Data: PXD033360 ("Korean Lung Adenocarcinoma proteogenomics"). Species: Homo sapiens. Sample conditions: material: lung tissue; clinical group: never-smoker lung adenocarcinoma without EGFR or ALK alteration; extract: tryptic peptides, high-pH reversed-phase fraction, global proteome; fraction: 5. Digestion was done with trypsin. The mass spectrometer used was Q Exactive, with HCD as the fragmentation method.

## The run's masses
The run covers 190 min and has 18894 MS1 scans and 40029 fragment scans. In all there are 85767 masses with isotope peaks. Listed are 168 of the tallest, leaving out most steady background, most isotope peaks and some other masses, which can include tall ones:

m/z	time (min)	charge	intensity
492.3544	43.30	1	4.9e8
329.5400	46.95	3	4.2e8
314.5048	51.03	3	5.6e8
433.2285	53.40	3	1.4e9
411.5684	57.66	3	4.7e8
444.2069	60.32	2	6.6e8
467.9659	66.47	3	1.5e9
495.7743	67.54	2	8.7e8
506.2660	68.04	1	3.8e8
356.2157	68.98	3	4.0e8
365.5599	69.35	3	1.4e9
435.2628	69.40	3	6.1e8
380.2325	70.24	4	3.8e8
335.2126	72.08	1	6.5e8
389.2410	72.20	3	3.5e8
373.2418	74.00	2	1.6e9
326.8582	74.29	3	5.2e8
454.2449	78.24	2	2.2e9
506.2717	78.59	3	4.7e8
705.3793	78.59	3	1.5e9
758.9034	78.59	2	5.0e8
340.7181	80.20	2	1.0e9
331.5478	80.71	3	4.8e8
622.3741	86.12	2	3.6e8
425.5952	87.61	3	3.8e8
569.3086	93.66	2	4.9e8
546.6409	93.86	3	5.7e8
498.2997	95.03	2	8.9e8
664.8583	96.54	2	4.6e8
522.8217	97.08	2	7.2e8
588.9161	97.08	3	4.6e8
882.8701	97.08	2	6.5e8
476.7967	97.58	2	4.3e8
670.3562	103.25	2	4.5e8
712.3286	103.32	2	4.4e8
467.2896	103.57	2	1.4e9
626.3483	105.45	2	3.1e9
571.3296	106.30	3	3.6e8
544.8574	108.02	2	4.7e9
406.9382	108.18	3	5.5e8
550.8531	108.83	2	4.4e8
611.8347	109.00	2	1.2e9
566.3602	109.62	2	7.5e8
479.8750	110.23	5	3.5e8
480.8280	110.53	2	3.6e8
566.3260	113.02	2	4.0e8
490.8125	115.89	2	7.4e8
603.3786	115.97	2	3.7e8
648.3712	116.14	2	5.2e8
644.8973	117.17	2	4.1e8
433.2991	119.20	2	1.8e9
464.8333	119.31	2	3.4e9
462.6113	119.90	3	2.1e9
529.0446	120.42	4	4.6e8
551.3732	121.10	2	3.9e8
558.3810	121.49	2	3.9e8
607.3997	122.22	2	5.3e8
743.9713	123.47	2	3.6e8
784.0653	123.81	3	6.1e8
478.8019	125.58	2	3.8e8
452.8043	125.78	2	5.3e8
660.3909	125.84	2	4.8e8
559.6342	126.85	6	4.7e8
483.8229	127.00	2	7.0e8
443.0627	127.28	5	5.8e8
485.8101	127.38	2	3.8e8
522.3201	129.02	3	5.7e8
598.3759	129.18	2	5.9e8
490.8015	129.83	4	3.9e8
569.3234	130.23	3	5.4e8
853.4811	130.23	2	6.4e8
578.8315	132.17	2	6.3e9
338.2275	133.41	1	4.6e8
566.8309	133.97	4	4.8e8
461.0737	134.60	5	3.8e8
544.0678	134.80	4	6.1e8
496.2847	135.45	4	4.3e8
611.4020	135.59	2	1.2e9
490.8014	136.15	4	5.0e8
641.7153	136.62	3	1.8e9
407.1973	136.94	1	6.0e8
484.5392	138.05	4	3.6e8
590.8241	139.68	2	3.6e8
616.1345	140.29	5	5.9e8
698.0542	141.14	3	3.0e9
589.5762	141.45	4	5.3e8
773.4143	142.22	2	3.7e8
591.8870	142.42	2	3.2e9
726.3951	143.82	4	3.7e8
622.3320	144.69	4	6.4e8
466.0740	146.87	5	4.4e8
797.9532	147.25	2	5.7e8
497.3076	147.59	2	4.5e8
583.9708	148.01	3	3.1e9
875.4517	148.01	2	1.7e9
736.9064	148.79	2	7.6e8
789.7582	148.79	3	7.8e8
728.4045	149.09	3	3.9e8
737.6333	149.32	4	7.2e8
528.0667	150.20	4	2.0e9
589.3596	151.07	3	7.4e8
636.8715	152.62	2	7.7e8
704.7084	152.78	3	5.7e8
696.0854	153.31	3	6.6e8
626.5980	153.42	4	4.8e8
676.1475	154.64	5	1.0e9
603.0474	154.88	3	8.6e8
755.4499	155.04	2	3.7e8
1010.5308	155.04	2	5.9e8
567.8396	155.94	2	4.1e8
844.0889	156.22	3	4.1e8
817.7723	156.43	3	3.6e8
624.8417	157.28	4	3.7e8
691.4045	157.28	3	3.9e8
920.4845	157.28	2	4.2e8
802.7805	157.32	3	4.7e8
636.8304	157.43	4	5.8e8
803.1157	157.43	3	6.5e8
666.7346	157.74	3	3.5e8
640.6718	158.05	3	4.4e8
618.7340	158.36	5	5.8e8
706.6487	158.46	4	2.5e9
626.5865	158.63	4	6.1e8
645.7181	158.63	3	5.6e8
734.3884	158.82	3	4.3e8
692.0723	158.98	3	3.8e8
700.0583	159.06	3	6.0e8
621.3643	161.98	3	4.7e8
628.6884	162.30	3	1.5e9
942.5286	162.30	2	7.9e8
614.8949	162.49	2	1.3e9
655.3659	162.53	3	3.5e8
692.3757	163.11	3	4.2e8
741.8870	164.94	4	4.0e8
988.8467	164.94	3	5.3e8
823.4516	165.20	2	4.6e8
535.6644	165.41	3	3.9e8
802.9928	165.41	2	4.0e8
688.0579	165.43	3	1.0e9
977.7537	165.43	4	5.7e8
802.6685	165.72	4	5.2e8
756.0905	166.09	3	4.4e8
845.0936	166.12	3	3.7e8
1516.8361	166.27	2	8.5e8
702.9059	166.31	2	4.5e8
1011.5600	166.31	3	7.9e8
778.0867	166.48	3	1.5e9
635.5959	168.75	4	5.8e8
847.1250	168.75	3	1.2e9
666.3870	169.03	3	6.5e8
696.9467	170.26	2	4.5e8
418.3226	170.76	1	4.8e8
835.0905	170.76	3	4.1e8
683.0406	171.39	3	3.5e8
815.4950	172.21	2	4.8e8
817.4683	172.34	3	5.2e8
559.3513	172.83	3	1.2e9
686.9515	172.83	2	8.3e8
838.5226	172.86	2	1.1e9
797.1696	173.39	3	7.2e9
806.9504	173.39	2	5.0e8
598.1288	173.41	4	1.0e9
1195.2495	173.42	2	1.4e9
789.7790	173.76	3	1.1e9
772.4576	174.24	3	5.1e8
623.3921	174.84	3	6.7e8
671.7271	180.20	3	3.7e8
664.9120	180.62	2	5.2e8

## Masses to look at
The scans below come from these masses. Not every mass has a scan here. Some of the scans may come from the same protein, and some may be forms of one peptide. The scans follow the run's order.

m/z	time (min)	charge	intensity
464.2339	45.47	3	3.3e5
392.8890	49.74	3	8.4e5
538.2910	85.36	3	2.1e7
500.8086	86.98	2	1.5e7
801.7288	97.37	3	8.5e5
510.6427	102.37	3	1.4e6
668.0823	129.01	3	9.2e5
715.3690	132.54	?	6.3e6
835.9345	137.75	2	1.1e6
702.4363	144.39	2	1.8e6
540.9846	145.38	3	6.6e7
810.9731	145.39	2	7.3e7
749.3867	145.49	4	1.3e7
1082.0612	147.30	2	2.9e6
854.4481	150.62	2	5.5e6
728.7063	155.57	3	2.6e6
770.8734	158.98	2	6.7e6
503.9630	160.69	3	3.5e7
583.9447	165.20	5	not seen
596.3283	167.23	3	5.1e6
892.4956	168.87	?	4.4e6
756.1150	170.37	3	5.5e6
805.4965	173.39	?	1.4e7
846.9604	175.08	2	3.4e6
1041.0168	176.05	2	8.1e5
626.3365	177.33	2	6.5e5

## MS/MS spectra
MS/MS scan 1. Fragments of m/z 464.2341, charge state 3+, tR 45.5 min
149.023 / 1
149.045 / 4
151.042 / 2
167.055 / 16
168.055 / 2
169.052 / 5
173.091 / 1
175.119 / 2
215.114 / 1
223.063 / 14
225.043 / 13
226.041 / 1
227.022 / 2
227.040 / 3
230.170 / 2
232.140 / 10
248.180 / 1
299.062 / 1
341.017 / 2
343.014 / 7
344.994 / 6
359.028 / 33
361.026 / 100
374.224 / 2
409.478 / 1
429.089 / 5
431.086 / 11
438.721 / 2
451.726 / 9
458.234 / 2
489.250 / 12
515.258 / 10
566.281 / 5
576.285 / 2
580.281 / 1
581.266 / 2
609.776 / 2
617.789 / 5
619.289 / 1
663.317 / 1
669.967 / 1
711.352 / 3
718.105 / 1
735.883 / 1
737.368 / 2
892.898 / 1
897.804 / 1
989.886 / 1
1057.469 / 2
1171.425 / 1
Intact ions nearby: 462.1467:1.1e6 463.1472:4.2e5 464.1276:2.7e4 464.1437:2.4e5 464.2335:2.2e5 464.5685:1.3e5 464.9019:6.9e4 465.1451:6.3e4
Assignment: [TMT6plex]-SGDSSGRGPEGR
Confidence in the match: 98%
Fragment assignments:
  489.25 b_3
  515.26 y_5
  232.14 y_2
  451.73 y_9^2
  711.35 y_7-NH3
  230.17 whole tag
  576.29 b_4
  175.12 y_1
  1057.47 y_11-NH3
  438.72 b_7^2
  458.23 y_4
  374.22 b_2
  580.28 b_10^2
  663.32 b_5
  215.11 y_2-NH3

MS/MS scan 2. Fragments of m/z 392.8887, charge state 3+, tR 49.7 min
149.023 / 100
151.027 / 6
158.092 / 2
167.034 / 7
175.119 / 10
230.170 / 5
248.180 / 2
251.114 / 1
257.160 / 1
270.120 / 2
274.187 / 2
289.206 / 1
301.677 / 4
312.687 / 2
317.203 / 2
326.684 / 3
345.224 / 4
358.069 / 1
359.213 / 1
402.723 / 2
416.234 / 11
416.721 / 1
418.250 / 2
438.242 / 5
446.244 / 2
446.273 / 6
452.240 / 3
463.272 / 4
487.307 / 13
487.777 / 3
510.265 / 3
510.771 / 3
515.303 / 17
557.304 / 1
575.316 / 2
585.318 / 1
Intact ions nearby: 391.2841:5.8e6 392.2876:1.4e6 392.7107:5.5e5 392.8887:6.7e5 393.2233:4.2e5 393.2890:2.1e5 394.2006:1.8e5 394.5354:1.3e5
Assignment: [TMT6plex]-SERETAVR
Confidence in the match: 99%
Fragment assignments:
  175.12 y_1
  446.27 y_4
  230.17 whole tag
  301.68 b_3^2
  345.22 y_3
  452.24 b_6^2
  158.09 y_1-NH3
  446.24 b_2
  575.32 y_5
  317.20 b_1
  274.19 y_2
  418.25 a_2
  416.72 b_5^2
  585.32 b_3-NH3
  289.21 a_1
  557.30 y_5-H2O
  257.16 y_2-NH3

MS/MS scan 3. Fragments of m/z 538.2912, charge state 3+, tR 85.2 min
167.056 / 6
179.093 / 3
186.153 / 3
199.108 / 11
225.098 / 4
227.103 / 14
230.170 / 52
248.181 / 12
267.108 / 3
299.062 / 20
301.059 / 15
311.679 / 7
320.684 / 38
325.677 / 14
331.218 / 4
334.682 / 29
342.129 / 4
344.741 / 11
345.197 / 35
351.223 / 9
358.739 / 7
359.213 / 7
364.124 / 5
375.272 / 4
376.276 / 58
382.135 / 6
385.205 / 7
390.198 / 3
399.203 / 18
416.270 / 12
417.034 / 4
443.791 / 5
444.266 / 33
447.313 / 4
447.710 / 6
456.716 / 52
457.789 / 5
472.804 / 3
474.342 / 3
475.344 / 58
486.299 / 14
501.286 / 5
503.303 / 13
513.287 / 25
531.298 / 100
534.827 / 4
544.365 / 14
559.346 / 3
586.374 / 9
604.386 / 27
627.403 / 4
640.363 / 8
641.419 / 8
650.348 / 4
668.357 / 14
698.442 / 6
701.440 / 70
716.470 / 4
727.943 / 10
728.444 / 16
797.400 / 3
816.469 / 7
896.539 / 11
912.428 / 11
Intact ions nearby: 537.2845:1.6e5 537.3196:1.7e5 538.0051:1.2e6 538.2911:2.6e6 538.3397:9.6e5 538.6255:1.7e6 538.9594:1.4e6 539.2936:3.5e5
Assignment: [TMT6plex]-DVSHEDPEVK[TMT6plex]
Confidence in the match: 99%
Fragment assignments:
  531.30 b_3
  701.44 y_4
  475.34 y_2
  376.28 y_1
  230.17 whole tag
  456.72 b_6^2
  345.20 b_1
  444.27 b_2
  334.68 b_4^2
  604.39 y_3
  513.29 b_3-H2O
  399.20 b_5^2
  227.10 int(PE)
  325.68 b_4-H2O^2
  668.36 b_4
  503.30 a_3
  416.27 a_2
  912.43 b_6
  199.11 int(PE-CO)
  351.22 y_4^2
  586.37 y_3-H2O
  640.36 a_4
  816.47 y_5
  382.14 int(HED)
  447.71 b_6-H2O^2
  364.12 int(HED-H2O)
  225.10 int(SH)
  650.35 b_4-H2O
  342.13 int(EDP)
  267.11 int(HE)
  797.40 b_5
  390.20 b_5-H2O^2

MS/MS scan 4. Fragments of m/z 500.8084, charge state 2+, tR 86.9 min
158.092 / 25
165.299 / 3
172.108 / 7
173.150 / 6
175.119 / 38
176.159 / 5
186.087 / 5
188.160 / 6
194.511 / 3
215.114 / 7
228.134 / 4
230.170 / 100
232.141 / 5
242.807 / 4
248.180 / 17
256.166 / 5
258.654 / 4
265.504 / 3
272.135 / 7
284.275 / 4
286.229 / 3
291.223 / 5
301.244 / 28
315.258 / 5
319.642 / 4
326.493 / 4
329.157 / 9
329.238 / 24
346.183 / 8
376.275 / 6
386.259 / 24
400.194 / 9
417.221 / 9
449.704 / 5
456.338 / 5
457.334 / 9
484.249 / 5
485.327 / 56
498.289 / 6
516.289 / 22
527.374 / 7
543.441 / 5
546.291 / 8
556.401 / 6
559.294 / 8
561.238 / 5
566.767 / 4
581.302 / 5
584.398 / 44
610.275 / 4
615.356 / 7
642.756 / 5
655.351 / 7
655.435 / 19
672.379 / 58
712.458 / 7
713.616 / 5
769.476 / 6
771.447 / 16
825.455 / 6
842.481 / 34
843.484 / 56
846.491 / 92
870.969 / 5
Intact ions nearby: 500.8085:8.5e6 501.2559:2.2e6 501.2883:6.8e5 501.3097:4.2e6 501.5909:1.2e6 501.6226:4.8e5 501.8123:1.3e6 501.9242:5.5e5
Assignment: [TMT6plex]-VGVVAGGGR
Confidence in the match: 99%
Fragment assignments:
  230.17 whole tag
  672.38 y_8
  485.33 b_3
  584.40 b_4
  175.12 y_1
  301.24 a_1
  158.09 y_1-NH3
  329.24 b_1
  386.26 b_2
  516.29 y_6
  655.44 b_5
  457.33 a_3
  329.16 y_4-NH3
  400.19 y_5-NH3
  417.22 y_5
  346.18 y_4
  655.35 y_8-NH3
  615.36 y_7
  215.11 y_2-NH3
  712.46 b_6
  272.14 y_3-NH3
  769.48 b_7
  556.40 a_4
  186.09 int(AGG)
  232.14 y_2
  256.17 int(GVV)
  228.13 int(VAG)

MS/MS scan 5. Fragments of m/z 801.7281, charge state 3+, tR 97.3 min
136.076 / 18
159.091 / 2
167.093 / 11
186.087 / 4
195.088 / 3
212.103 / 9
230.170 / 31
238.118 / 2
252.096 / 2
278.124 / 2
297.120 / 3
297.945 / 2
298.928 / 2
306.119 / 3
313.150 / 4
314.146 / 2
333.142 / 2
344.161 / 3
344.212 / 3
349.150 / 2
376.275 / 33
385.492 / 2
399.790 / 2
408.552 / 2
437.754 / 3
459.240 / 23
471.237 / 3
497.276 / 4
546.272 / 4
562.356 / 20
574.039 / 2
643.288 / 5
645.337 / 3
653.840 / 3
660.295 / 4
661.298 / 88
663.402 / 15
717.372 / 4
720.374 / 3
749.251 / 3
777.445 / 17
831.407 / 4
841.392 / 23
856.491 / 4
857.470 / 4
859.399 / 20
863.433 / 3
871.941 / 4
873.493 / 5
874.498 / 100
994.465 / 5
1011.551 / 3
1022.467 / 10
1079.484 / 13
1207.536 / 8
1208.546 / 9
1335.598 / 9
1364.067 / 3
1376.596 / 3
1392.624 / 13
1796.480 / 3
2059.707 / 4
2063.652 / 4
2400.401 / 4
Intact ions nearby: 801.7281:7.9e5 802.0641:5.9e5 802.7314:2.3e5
Assignment: [TMT6plex]-NDSDPTYGQQGHPNTWK[TMT6plex]
Confidence in the match: 99%
Fragment assignments:
  874.50 y_5
  661.30 b_4
  376.28 y_1
  230.17 whole tag
  841.39 b_6-H2O
  459.24 b_2
  859.40 b_6
  562.36 y_2
  136.08 Y immonium
  777.45 y_4
  663.40 y_3
  1079.48 b_8
  1392.62 b_11
  167.09 int(GH-CO)
  1022.47 b_7
  1335.60 b_10
  1208.55 b_9 isotope
  212.10 int(PN)
  1207.54 b_9
  643.29 b_4-H2O
  994.47 a_7
  831.41 a_6
  313.15 int(PNT)
  497.28 y_6-H2O^2
  186.09 int(GQ)
  857.47 y_5-NH3
  856.49 y_5-H2O
  546.27 b_3
  871.94 y_13^2
  344.21 b_1
  653.84 y_9-H2O^2
  1011.55 y_6
  863.43 y_13-NH3^2
  437.75 y_5^2
  195.09 int(GH)
  314.15 int(GQQ)
  349.15 int(YGQ)
  159.09 W immonium

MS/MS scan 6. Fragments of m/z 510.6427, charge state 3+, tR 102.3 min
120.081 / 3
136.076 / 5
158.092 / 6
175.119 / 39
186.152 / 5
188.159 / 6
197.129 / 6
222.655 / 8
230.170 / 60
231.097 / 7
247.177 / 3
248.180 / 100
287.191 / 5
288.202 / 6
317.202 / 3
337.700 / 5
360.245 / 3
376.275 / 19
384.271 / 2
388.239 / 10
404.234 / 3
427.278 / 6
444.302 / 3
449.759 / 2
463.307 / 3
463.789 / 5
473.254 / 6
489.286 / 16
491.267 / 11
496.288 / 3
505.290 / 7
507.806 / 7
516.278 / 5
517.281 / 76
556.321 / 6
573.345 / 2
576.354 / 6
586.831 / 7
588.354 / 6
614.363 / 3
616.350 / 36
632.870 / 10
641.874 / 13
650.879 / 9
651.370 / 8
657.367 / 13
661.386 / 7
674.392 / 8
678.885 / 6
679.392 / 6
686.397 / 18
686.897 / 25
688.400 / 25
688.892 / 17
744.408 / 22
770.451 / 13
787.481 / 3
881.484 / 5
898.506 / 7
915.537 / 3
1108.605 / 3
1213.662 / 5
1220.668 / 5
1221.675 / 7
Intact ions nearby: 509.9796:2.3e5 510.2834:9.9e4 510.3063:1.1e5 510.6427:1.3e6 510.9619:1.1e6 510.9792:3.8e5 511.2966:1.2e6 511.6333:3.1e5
Assignment: unidentified
Part of the spectrum fits: [TMT6plex]-GTEVQLTELRR/3 at m/z 510.97, with y_1 175.12, b_2 388.24, y_3 444.30, b_3 517.28, y_4 573.35, b_4 616.35, y_5 674.39, b_5 744.41, y_6 787.48, y_7 915.54

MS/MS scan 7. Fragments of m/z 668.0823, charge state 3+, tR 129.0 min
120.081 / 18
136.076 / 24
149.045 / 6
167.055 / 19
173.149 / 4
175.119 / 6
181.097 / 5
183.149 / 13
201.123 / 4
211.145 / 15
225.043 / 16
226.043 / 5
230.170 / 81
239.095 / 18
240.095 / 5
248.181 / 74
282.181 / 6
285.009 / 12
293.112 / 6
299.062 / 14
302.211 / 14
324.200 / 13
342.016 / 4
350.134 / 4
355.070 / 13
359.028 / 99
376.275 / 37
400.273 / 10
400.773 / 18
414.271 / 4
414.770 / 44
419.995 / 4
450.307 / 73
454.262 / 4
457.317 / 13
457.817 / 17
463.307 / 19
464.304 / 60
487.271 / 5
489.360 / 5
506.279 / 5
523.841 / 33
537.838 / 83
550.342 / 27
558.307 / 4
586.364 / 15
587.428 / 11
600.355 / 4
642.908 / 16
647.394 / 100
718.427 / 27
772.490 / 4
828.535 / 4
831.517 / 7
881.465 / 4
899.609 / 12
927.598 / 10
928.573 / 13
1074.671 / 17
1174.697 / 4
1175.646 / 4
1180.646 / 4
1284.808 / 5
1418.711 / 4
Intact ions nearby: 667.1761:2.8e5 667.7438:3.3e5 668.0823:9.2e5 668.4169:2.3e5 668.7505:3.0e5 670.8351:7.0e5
Assignment: [TMT6plex]-K[TMT6plex]GPSVFPLAPSSK[TMT6plex]
Confidence in the match: 99%
Fragment assignments:
  647.39 y_4
  537.84 b_6^2
  230.17 whole tag
  464.30 b_5^2
  414.77 b_4^2
  376.28 y_1
  718.43 y_5
  550.34 y_3
  463.31 y_2
  120.08 F immonium
  1074.67 b_6
  642.91 b_8^2
  586.36 b_7^2
  211.15 int(PL)
  928.57 y_7
  324.20 y_4^2
  183.15 int(PL-CO)
  899.61 a_5
  587.43 b_1
  927.60 b_5
  831.52 y_6
  282.18 int(PLA)
  1284.81 b_8
  828.54 b_4
  1174.70 y_9

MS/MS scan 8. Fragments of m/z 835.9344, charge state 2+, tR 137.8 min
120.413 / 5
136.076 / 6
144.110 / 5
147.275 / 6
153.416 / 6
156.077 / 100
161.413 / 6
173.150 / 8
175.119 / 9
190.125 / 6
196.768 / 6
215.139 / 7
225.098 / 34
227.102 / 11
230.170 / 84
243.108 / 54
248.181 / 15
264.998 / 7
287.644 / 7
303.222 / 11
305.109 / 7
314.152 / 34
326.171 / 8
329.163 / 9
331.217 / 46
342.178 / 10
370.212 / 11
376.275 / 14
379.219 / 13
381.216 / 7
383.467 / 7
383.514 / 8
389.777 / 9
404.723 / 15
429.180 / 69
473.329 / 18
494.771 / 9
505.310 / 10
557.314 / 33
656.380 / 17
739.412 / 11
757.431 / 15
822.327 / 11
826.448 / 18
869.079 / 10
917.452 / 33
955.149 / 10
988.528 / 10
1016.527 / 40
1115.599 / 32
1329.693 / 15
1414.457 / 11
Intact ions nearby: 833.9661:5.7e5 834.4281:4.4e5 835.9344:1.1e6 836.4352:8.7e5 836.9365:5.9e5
Assignment: [TMT6plex]-TPEVTC[Carbamidomethyl]VVVDVSH
Confidence in the match: 99%
Fragment assignments:
  156.08 y_1
  230.17 whole tag
  243.11 y_2
  331.22 b_1
  1016.53 b_7
  225.10 y_2-H2O
  557.31 b_3
  917.45 b_6
  1115.60 b_8
  656.38 b_4
  757.43 b_5
  1329.69 b_10
  739.41 b_5-H2O
  227.10 int(PE)
  303.22 a_1
  988.53 a_7
  342.18 y_3
  326.17 int(PEV)

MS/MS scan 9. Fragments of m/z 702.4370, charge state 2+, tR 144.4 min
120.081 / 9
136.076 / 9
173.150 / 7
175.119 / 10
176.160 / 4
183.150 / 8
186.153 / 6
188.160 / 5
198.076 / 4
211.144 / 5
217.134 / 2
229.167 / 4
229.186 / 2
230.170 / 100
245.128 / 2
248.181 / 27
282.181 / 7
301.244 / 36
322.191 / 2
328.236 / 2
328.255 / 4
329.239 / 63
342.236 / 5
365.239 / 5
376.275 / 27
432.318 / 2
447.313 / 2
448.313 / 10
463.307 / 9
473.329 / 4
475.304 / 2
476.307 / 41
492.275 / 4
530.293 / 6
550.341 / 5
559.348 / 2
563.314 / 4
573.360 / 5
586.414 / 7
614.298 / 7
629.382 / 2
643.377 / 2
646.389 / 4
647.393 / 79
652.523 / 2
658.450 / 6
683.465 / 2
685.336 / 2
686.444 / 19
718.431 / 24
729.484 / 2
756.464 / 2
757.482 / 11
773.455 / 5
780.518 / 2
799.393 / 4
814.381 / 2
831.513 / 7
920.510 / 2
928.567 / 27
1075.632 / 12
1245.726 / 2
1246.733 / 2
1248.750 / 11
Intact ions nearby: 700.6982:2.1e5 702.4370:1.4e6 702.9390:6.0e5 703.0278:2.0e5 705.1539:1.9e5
Against scan 7, the neutral mass is about 598.37 Da lighter. Recurring here: scan 7's y_1, y_2, y_3, y_4, y_5, y_6 and y_7. Shifted by that mass: scan 7's b_5 to 329.24 (b_1 here), b_6 to 476.31 (b_2 here), b_8 to 686.44 (b_4 here).
Assignment: [TMT6plex]-VFPLAPSSK[TMT6plex]
Confidence in the match: 99%
Fragment assignments:
  230.17 whole tag
  647.39 y_4
  329.24 b_1
  476.31 b_2
  301.24 a_1
  928.57 y_7
  376.28 y_1
  718.43 y_5
  686.44 b_4
  1075.63 y_8
  757.48 b_5
  448.31 a_2
  120.08 F immonium
  463.31 y_2
  183.15 int(PL-CO)
  831.51 y_6
  282.18 int(PLA)
  658.45 a_4
  550.34 y_3
  211.14 int(PL)
  573.36 b_3
  245.13 int(FP)
  729.48 a_5
  217.13 int(FP-CO)
  629.38 y_4-H2O

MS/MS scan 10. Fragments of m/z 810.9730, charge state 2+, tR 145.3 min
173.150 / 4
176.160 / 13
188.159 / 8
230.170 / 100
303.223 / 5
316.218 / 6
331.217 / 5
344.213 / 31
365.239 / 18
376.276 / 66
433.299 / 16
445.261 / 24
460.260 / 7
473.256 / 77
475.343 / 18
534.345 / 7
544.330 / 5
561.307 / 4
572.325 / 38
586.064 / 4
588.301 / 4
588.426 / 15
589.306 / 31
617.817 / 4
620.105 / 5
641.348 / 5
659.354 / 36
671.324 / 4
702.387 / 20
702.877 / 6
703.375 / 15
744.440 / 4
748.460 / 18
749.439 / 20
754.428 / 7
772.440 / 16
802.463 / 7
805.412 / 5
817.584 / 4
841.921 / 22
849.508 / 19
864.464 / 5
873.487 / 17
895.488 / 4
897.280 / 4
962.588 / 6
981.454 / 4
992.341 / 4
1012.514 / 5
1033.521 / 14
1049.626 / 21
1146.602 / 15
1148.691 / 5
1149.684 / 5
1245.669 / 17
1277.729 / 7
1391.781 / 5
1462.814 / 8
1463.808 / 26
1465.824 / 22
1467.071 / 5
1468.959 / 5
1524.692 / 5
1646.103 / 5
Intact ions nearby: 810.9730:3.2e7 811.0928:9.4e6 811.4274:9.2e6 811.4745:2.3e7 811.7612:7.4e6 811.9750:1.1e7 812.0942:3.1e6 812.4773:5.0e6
Assignment: [TMT6plex]-NQ[Deamidated]VSLTC[Carbamidomethyl]LVK[TMT6plex]
Confidence in the match: 99%
Fragment assignments:
  230.17 whole tag
  473.26 b_2
  376.28 y_1
  572.33 b_3
  659.35 b_4
  344.21 b_1
  445.26 a_2
  1049.63 y_7
  849.51 y_5
  475.34 y_2
  748.46 y_4
  873.49 b_6
  1245.67 b_9
  772.44 b_5
  588.43 y_3
  1146.60 b_8
  1033.52 b_7
  1277.73 y_9
  754.43 b_5-H2O
  802.46 prec-NH3^2
  962.59 y_6
  316.22 a_1
  641.35 b_4-H2O
  544.33 a_3
  1148.69 y_8
  744.44 a_5

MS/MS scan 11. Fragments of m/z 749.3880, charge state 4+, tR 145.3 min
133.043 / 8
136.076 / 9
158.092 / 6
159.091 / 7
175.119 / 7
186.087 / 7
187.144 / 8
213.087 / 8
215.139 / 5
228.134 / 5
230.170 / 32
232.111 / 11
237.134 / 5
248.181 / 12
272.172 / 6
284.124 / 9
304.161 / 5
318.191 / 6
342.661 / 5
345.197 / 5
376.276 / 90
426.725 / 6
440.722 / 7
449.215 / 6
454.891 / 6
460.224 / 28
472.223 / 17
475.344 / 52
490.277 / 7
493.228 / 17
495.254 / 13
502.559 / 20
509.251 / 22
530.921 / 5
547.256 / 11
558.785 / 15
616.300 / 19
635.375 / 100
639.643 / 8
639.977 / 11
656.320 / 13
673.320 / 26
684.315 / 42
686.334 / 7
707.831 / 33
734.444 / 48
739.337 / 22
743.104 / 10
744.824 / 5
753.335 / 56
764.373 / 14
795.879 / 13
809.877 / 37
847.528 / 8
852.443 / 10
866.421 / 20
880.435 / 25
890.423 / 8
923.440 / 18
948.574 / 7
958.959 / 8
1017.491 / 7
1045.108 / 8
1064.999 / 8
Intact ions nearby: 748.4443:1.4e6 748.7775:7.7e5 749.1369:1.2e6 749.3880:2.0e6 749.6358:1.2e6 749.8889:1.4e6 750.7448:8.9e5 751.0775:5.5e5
Assignment: [TMT6plex]-DDSHPVHVDNC[Carbamidomethyl]ILNAETLVC[Carbamidomethyl]VK[TMT6plex] isolated at M+1
Confidence in the match: 99%
Fragment assignments:
  635.38 y_3
  376.28 y_1
  753.34 b_11^2
  475.34 y_2
  734.44 y_4
  684.32 b_4
  809.88 b_12^2
  230.17 whole tag
  460.22 b_2
  673.32 b_10^2
  880.44 b_6
  509.25 b_7^2
  866.42 b_13^2
  502.56 b_11^3
  616.30 b_9^2
  923.44 b_14^2
  558.79 b_8^2
  656.32 a_4
  639.98 b_15^3 isotope
  547.26 b_3
  852.44 a_6
  958.96 b_15^2
  639.64 b_15^3
  187.14 int(TL-CO)
  133.04 C(cam) immonium
  1065.00 b_17-H2O^2
  847.53 y_5
  440.72 b_6^2
  1017.49 b_7
  186.09 int(NA)
  948.57 y_6
  449.22 b_10^3
  158.09 int(NA-CO)
  318.19 y_3^2
  237.13 int(VH)
  342.66 b_4^2
  215.14 int(TL)
  345.20 b_1
  228.13 int(LN)
  744.82 b_11-NH3^2

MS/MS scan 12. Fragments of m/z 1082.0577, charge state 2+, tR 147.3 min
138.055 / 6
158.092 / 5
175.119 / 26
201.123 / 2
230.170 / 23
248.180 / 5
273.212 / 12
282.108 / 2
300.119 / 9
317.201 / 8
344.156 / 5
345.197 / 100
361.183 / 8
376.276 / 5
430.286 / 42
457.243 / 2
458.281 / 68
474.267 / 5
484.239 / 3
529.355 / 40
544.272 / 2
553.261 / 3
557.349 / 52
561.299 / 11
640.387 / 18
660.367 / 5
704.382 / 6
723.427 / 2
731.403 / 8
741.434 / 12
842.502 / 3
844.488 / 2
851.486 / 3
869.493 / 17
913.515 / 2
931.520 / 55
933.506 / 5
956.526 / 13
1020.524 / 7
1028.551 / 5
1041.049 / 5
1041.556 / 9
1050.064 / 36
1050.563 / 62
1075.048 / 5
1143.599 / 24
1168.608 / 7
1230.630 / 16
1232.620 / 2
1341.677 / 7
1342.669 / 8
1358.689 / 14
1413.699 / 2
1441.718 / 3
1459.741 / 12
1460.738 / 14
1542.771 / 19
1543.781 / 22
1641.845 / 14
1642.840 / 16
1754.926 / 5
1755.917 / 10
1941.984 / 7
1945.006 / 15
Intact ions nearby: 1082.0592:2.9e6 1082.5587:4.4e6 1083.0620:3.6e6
Assignment: [TMT6plex]-DIVM[Oxidation]TQSPDSLAVSLGER
Confidence in the match: 99%
Fragment assignments:
  345.20 b_1
  458.28 b_2
  1050.56 prec-CH4SO^2 isotope
  931.52 y_9
  557.35 b_3
  430.29 a_2
  529.36 a_3
  1050.06 prec-CH4SO^2
  175.12 y_1
  1143.60 y_11
  230.17 whole tag
  1543.78 y_15-CH4SO isotope
  1542.77 y_15-CH4SO
  640.39 b_4-CH4SO
  869.49 b_6-CH4SO
  1230.63 y_12
  1642.84 y_16-CH4SO isotope
  1460.74 y_14 isotope
  1641.85 y_16-CH4SO
  1358.69 y_13
  956.53 b_7-CH4SO
  741.43 b_5-CH4SO
  1459.74 y_14
  561.30 y_5
  1755.92 y_17-CH4SO isotope
  300.12 int(SPD)
  361.18 y_3
  317.20 a_1
  731.40 y_7
  1168.61 b_9-CH4SO
  1020.52 b_7
  704.38 b_4
  660.37 y_6
  1754.93 y_17-CH4SO
  474.27 y_4
  344.16 y_3-NH3
  158.09 y_1-NH3
  1441.72 y_14-H2O
  484.24 int(PDSLA)
  544.27 y_5-NH3
  201.12 int(SL)
  844.49 y_8
  913.52 y_9-H2O
  457.24 y_4-NH3
  282.11 int(SPD-H2O)

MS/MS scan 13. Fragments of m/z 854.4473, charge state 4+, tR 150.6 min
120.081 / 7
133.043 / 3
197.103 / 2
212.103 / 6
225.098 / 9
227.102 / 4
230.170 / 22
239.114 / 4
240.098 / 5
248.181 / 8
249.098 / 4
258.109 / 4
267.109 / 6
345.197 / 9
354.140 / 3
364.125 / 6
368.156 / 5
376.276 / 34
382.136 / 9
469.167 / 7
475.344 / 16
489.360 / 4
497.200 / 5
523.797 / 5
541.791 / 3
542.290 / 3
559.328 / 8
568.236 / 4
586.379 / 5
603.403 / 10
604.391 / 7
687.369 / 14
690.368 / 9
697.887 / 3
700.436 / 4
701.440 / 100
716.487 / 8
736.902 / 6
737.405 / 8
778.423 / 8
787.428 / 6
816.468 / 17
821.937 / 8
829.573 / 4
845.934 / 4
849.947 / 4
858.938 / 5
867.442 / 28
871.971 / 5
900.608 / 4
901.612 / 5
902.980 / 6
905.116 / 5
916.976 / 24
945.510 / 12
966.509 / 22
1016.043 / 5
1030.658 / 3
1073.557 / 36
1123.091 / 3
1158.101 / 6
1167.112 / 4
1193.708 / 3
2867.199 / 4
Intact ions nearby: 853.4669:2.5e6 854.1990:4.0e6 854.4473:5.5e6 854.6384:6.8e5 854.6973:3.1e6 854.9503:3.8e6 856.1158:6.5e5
Assignment: [TMT6plex]-DTLMISRTPEVTC[Carbamidomethyl]VVVDVSHEDPEVK[TMT6plex] isolated at M+1
Confidence in the match: 99%
Fragment assignments:
  701.44 y_4
  1073.56 b_17^2
  376.28 y_1
  867.44 b_13^2
  916.98 b_14^2
  230.17 whole tag
  966.51 b_15^2
  816.47 y_5
  475.34 y_2
  687.37 b_10^2
  945.51 y_6
  690.37 b_4
  345.20 b_1
  382.14 int(HED)
  225.10 int(SH)
  559.33 b_3
  737.41 b_11^2 isotope
  778.42 b_12-H2O^2
  469.17 int(SHED)
  604.39 y_3
  736.90 b_11^2
  1158.10 b_19-NH3^2
  787.43 b_12^2
  364.13 int(HED-H2O)
  267.11 int(HE)
  905.12 b_22^3
  586.38 y_3-H2O
  1016.04 b_16^2
  523.80 b_7^2
  227.10 int(PE)
  849.95 prec-NH3^4
  249.10 int(HE-H2O)
  239.11 int(HE-CO)
  133.04 C(cam) immonium
  1123.09 b_18^2
  354.14 int(SHE)
  542.29 y_7^2 isotope
  541.79 y_7^2
  197.10 int(SH-CO)

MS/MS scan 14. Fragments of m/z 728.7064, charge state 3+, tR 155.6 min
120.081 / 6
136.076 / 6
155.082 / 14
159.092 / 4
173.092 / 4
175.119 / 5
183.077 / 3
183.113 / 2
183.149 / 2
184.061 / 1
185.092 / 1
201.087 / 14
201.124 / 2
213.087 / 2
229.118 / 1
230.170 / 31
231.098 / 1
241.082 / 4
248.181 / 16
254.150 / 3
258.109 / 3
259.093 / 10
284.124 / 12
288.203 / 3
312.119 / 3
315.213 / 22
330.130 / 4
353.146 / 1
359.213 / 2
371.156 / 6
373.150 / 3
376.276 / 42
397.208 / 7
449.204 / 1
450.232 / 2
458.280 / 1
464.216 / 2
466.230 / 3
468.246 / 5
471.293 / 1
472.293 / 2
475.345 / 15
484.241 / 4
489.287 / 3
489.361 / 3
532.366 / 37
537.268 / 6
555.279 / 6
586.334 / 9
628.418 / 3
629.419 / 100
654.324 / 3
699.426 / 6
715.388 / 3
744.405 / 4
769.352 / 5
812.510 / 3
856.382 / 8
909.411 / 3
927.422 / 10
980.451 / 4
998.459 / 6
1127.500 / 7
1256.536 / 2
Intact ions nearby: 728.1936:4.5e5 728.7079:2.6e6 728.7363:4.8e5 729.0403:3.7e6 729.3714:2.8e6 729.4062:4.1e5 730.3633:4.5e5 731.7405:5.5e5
Assignment: SPGELAWDAAEEAEVPGVK[TMT6plex]
Confidence in the match: 99%
Fragment assignments:
  629.42 y_4
  376.28 y_1
  532.37 y_3
  230.17 whole tag
  315.21 y_4^2
  475.35 y_2
  155.08 int(PG)
  201.09 int(AE)
  284.12 int(PGE)
  927.42 b_9
  259.09 int(EE)
  856.38 b_8
  1127.50 b_11
  397.21 int(PGEL)
  998.46 b_10
  537.27 b_6-H2O
  371.16 b_4
  555.28 b_6
  468.25 int(PGELA)
  241.08 int(EE-H2O)
  980.45 b_10-H2O
  484.24 b_5
  173.09 int(AE-CO)
  330.13 int(AEE)
  159.09 W immonium
  183.08 int(AE-H2O)
  909.41 b_9-H2O
  312.12 int(AEE-H2O)
  258.11 int(DAA)
  373.15 int(AWD)
  466.23 b_5-H2O
  254.15 int(VPG)
  654.32 int(PGELAW)
  201.12 int(EV-CO)
  1256.54 b_12
  231.10 int(EE-CO)
  185.09 b_2
  229.12 int(EV)
  353.15 b_4-H2O

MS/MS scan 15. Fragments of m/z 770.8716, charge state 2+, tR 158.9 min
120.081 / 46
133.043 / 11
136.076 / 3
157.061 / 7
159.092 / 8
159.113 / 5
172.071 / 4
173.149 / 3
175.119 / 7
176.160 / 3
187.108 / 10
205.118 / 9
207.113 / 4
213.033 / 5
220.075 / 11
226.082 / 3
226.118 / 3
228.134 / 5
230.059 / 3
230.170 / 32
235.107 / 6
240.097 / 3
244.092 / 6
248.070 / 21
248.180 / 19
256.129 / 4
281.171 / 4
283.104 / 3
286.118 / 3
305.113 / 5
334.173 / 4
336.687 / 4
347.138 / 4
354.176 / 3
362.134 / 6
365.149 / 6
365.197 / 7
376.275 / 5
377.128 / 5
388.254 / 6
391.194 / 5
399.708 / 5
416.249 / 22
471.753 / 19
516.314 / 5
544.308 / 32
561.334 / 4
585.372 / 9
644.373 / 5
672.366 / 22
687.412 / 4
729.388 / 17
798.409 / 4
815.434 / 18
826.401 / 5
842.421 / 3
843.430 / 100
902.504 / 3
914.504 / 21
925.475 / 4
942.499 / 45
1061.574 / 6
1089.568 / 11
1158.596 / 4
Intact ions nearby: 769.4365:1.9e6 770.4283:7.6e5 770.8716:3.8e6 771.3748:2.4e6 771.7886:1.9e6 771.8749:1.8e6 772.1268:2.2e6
Assignment: [TMT6plex]-WQQGNVFSC[Carbamidomethyl]SV
Confidence in the match: 99%
Fragment assignments:
  843.43 b_5
  120.08 F immonium
  942.50 b_6
  230.17 whole tag
  544.31 b_2
  672.37 b_3
  416.25 b_1
  914.50 a_6
  248.07 int(SC[Carbamidomethyl])
  815.43 a_5
  729.39 b_4
  1089.57 b_7
  133.04 C(cam) immonium
  220.08 int(SC[Carbamidomethyl]-CO)
  187.11 y_2-H2O
  205.12 y_2
  159.09 W immonium
  1061.57 a_7
  235.11 int(FS)
  388.25 a_1
  365.15 y_3
  644.37 a_3
  516.31 a_2
  826.40 b_5-NH3
  347.14 y_3-H2O
  207.11 int(FS-CO)
  1158.60 b_8-H2O
  172.07 int(GN)
  925.48 b_6-NH3
  334.17 int(VFS)
  230.06 int(SC[Carbamidomethyl]-H2O)

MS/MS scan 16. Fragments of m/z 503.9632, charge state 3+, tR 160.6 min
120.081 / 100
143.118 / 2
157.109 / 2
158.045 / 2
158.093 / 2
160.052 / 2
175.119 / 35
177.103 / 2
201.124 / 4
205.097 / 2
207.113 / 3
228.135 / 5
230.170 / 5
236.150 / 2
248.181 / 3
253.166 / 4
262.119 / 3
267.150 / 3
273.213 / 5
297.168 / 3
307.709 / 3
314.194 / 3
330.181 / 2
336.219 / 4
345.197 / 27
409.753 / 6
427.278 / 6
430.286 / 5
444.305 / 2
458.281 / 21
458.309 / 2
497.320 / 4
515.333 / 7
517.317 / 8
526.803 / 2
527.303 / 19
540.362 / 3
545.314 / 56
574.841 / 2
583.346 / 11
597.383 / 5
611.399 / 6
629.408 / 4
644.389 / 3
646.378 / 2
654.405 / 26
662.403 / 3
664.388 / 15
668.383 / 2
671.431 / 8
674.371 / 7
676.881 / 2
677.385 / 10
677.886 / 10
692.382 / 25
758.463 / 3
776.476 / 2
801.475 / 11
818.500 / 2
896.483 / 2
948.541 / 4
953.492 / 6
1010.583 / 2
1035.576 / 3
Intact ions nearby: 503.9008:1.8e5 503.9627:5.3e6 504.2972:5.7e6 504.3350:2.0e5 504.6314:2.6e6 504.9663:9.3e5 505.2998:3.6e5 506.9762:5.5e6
Assignment: [TMT6plex]-DLSFFGGLLRR
Confidence in the match: 99%
Fragment assignments:
  120.08 F immonium
  545.31 b_3
  175.12 y_1
  345.20 b_1
  654.41 y_6-NH3
  692.38 b_4
  458.28 b_2
  527.30 b_3-H2O
  664.39 a_4
  801.48 y_7-NH3
  583.35 y_10^2
  671.43 y_6
  517.32 a_3
  674.37 b_4-H2O
  427.28 y_3-NH3
  409.75 y_7^2
  953.49 b_7
  597.38 y_5-NH3
  430.29 a_2
  228.14 int(GGL)
  230.17 whole tag
  336.22 y_6^2
  948.54 y_8-NH3
  201.12 int(LS)
  1035.58 y_9-NH3
  262.12 int(FGG)
  314.19 y_2-NH3
  540.36 y_4-NH3
  307.71 y_5^2
  205.10 int(FG)
  818.50 y_7
  668.38 b_10^2
  444.31 y_3
  526.80 y_9^2
  177.10 int(FG-CO)
  157.11 y_1-H2O
  158.09 y_1-NH3

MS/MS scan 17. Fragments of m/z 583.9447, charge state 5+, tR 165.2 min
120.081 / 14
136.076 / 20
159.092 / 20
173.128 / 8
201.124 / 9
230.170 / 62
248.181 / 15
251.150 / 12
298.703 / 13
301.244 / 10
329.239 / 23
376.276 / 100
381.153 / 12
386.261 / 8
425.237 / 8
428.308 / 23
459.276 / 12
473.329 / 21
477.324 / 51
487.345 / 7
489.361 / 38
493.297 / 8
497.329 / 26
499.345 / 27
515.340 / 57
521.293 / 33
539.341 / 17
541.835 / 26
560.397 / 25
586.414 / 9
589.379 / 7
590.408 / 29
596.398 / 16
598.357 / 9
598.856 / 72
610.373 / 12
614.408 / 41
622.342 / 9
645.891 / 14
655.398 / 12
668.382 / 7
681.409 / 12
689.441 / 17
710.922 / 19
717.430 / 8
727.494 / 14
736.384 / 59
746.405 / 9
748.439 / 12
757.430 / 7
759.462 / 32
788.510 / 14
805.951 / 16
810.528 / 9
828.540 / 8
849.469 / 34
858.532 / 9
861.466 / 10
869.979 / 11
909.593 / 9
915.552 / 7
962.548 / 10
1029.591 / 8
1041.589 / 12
Assignment: [TMT6plex]-VVSVLTVLHQDWLNGK[TMT6plex]EYK[TMT6plex]
Confidence in the match: 99%
Fragment assignments:
  376.28 y_1
  598.86 y_6^2
  230.17 whole tag
  515.34 b_3
  614.41 b_4
  497.33 b_3-H2O
  541.84 y_5^2
  428.31 b_2
  329.24 b_1
  136.08 Y immonium
  159.09 W immonium
  710.92 b_11^2
  539.34 y_2
  805.95 y_9^2
  596.40 b_4-H2O
  727.49 b_5
  655.40 y_7^2
  381.15 int(HQD)
  251.15 int(LH)
  748.44 y_8^2
  869.98 y_10^2
  301.24 a_1
  861.47 y_10-NH3^2
  586.41 a_4
  201.12 int(TV)
  810.53 b_6-H2O
  909.59 b_7-H2O
  173.13 int(TV-CO)
  828.54 b_6
  668.38 y_3
  487.35 a_3
  589.38 b_9^2

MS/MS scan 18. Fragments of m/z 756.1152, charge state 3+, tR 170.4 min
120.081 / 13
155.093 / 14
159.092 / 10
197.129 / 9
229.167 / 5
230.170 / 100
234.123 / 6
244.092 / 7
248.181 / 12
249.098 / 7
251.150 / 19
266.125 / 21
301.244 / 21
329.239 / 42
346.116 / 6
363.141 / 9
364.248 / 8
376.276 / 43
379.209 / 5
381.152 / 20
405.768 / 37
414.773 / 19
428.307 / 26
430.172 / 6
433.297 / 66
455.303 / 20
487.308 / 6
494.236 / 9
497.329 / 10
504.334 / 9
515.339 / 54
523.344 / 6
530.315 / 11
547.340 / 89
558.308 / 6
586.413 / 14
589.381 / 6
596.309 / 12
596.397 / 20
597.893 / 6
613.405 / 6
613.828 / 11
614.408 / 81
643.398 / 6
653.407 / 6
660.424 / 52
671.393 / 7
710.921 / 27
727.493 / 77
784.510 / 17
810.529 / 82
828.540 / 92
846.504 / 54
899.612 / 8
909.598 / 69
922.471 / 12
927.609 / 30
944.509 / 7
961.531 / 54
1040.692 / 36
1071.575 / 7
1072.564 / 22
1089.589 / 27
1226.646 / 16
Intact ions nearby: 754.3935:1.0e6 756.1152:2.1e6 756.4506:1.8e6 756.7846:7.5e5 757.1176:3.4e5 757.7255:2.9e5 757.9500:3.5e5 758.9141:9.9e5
Against scan 17, this peptide measures about 649.36 Da lighter. The peaks in common include that scan's b_2, b_3, b_4, b_5, b_6, b_9^2, b_11^2 and y_1.
Assignment: [TMT6plex]-VVSVLTVLHQDWLNGK[TMT6plex]
Confidence in the match: 99%
Fragment assignments:
  230.17 whole tag
  828.54 b_6
  547.34 y_3
  810.53 b_6-H2O
  614.41 b_4
  727.49 b_5
  909.60 b_7-H2O
  433.30 y_2
  961.53 y_6
  846.50 y_5
  515.34 b_3
  660.42 y_4
  376.28 y_1
  329.24 b_1
  1040.69 b_8
  927.61 b_7
  710.92 b_11^2
  1089.59 y_7
  428.31 b_2
  1072.56 y_7-NH3
  301.24 a_1
  266.13 int(HQ)
  381.15 int(HQD)
  596.40 b_4-H2O
  251.15 int(LH)
  1226.65 y_8
  586.41 a_4
  613.83 y_8^2
  530.32 y_3-NH3
  159.09 W immonium
  497.33 b_3-H2O
  494.24 int(LHQD)
  899.61 a_7
  944.51 y_6-NH3
  1071.58 y_7-H2O
  244.09 int(QD)
  589.38 b_9^2
  653.41 b_10^2
  643.40 y_4-NH3
  430.17 int(QDW)
  379.21 int(LHQ)

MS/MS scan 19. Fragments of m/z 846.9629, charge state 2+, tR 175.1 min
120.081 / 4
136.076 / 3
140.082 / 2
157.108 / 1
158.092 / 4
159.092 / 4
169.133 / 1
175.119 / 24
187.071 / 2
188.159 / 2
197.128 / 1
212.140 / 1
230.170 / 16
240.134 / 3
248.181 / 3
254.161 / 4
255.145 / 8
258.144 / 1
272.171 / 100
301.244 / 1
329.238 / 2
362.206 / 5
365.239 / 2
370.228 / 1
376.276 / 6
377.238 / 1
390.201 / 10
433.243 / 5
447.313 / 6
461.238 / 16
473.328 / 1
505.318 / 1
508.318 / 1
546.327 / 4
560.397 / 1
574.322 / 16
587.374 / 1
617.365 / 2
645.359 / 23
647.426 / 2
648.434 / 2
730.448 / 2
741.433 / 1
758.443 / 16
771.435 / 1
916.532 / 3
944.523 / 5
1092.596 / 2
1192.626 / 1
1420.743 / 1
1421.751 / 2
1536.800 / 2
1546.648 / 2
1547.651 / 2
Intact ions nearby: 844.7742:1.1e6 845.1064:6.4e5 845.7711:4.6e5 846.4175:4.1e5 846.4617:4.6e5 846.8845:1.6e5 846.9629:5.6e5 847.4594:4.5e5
Assignment: [TMT6plex]-C[Carbamidomethyl]AIALWFTLDPR isolated at M+1
Confidence in the match: 99%
Fragment assignments:
  272.17 y_2
  175.12 y_1
  645.36 b_4
  461.24 b_2
  758.44 b_5
  230.17 whole tag
  574.32 b_3
  390.20 b_1
  255.15 y_2-NH3
  433.24 a_2
  362.21 a_1
  944.52 b_6
  546.33 a_3
  159.09 W immonium
  120.08 F immonium
  254.16 y_2-H2O
  158.09 y_1-NH3
  916.53 a_6
  1421.75 b_10 isotope
  730.45 a_5
  617.37 a_4
  157.11 y_1-H2O
  1420.74 b_10

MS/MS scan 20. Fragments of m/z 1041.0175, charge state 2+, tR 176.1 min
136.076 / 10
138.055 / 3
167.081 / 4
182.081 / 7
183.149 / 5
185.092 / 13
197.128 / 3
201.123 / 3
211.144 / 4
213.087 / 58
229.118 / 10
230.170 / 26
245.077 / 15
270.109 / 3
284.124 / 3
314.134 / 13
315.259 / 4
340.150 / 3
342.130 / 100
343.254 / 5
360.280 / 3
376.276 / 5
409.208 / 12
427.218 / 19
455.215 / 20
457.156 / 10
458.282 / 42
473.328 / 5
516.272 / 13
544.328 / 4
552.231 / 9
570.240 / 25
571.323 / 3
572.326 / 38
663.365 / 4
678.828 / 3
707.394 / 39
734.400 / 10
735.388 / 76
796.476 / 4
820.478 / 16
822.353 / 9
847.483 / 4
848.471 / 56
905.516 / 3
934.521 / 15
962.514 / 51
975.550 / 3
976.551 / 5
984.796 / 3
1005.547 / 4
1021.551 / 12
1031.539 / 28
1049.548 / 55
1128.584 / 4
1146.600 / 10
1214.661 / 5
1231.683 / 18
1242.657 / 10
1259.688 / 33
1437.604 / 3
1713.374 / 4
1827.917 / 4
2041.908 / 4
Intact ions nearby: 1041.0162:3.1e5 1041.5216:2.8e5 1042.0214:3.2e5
Assignment: [TMT6plex]-LDNYLNSPLPDEIDAY
Confidence in the match: 99%
Fragment assignments:
  342.13 int(PDE)
  735.39 b_4
  213.09 int(PD)
  848.47 b_5
  1049.55 b_7
  962.51 b_6
  458.28 b_2
  707.39 a_4
  572.33 b_3
  1259.69 b_9
  1031.54 b_7-H2O
  230.17 whole tag
  570.24 int(PDEID)
  455.22 int(LPDE)
  1231.68 a_9
  820.48 a_5
  934.52 a_6
  245.08 int(DE)
  185.09 int(SP)
  1021.55 a_7
  1146.60 b_8
  229.12 int(ID)
  136.08 Y immonium
  1242.66 b_9-NH3
  822.35 y_7
  182.08 y_1
  343.25 b_1
  183.15 int(PL-CO)
  167.08 int(SP-H2O)
  1128.58 b_8-H2O
  211.14 int(PL)
  544.33 a_3
  315.26 a_1
  201.12 int(ID-CO)

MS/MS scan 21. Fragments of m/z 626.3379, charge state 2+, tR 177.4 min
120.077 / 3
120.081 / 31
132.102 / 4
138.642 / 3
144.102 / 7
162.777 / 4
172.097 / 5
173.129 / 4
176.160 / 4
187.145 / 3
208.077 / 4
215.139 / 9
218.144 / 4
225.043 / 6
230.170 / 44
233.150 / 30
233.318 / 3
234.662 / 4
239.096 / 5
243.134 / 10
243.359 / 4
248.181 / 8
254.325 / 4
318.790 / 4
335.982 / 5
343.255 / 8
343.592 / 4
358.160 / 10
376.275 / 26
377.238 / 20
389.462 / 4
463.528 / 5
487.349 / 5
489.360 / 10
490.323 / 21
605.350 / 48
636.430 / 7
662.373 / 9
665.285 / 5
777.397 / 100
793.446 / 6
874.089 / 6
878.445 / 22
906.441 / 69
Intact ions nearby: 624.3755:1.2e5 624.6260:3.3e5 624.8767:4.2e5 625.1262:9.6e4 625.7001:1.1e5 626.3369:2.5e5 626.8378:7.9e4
Assignment: [TMT6plex]-FLDGDELTL
Confidence in the match: 99%
Fragment assignments:
  777.40 b_5
  906.44 b_6
  605.35 b_3
  230.17 whole tag
  120.08 F immonium
  233.15 y_2
  878.45 a_6
  490.32 b_2
  377.24 b_1
  358.16 int(DEL)
  243.13 int(EL)
  662.37 b_4
  215.14 y_2-H2O
  132.10 y_1

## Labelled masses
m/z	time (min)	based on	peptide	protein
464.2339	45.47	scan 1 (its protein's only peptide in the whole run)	[TMT6plex]-SGDSSGRGPEGR	NSMCE4A (rests on one peptide)
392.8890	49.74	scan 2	[TMT6plex]-SERETAVR	P3H1
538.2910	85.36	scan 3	[TMT6plex]-DVSHEDPEVK[TMT6plex]	Immunoglobulin gamma-1 heavy chain (P0DOX5) (or a close relative)
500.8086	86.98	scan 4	[TMT6plex]-VGVVAGGGR	RPL8
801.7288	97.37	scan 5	[TMT6plex]-NDSDPTYGQQGHPNTWK[TMT6plex]	LPP
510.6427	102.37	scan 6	unassigned	-
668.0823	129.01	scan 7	[TMT6plex]-K[TMT6plex]GPSVFPLAPSSK[TMT6plex]	Immunoglobulin gamma-1 heavy chain (P0DOX5) (or a close relative)
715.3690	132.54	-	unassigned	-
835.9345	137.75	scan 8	[TMT6plex]-TPEVTC[Carbamidomethyl]VVVDVSH	Immunoglobulin gamma-1 heavy chain (P0DOX5) (or a close relative)
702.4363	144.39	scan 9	[TMT6plex]-VFPLAPSSK[TMT6plex]	Immunoglobulin gamma-1 heavy chain (P0DOX5) (or a close relative)
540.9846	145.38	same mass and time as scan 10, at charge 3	[TMT6plex]-NQ[Deamidated]VSLTC[Carbamidomethyl]LVK[TMT6plex]	Immunoglobulin gamma-1 heavy chain (P0DOX5) (or a close relative)
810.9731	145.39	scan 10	[TMT6plex]-NQ[Deamidated]VSLTC[Carbamidomethyl]LVK[TMT6plex]	Immunoglobulin gamma-1 heavy chain (P0DOX5) (or a close relative)
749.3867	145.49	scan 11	[TMT6plex]-DDSHPVHVDNC[Carbamidomethyl]ILNAETLVC[Carbamidomethyl]VK[TMT6plex] isolated at M+1	P3H1
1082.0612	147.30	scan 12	[TMT6plex]-DIVM[Oxidation]TQSPDSLAVSLGER	IGKV4-1
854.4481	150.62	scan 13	[TMT6plex]-DTLMISRTPEVTC[Carbamidomethyl]VVVDVSHEDPEVK[TMT6plex] isolated at M+1	Immunoglobulin gamma-1 heavy chain (P0DOX5) (or a close relative)
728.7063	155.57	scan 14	SPGELAWDAAEEAEVPGVK[TMT6plex]	CLIC6
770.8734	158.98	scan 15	[TMT6plex]-WQQGNVFSC[Carbamidomethyl]SV	Immunoglobulin gamma-1 heavy chain (P0DOX5) (or a close relative)
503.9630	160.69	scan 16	[TMT6plex]-DLSFFGGLLRR	P3H1
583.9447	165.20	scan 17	[TMT6plex]-VVSVLTVLHQDWLNGK[TMT6plex]EYK[TMT6plex]	Immunoglobulin gamma-1 heavy chain (P0DOX5) (or a close relative)
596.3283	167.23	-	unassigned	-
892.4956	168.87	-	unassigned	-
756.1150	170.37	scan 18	[TMT6plex]-VVSVLTVLHQDWLNGK[TMT6plex]	Immunoglobulin gamma-1 heavy chain (P0DOX5) (or a close relative)
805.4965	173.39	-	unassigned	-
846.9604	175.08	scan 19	[TMT6plex]-C[Carbamidomethyl]AIALWFTLDPR isolated at M+1	P3H1
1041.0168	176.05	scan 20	[TMT6plex]-LDNYLNSPLPDEIDAY	CLIC6
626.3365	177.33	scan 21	[TMT6plex]-FLDGDELTL	CLIC6 (or a close relative)

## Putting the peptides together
- Scans 2, 11, 16 and 19: 4 peptides of Prolyl 3-hydroxylase 1 (P3H1, Q32P28). These scans cover residues 106-116, 409-416, 581-602 and 670-681 of its 736 residues.
- Scans 3, 7, 8, 9, 10, 13, 15, 17 and 18: 9 peptides of Immunoglobulin gamma-1 heavy chain (P0DOX5). These scans cover residues 123-135, 251-276, 304-322, 363-372 and 419-429 of its 449 residues. Each could also come from a close relative.
- Scans 14, 20 and 21: 3 peptides of Chloride intracellular channel protein 6 (CLIC6, Q96NY7). These scans cover residues 322-340, 603-618 and 630-638 of its 704 residues. 1 of the peptides could also come from a close relative.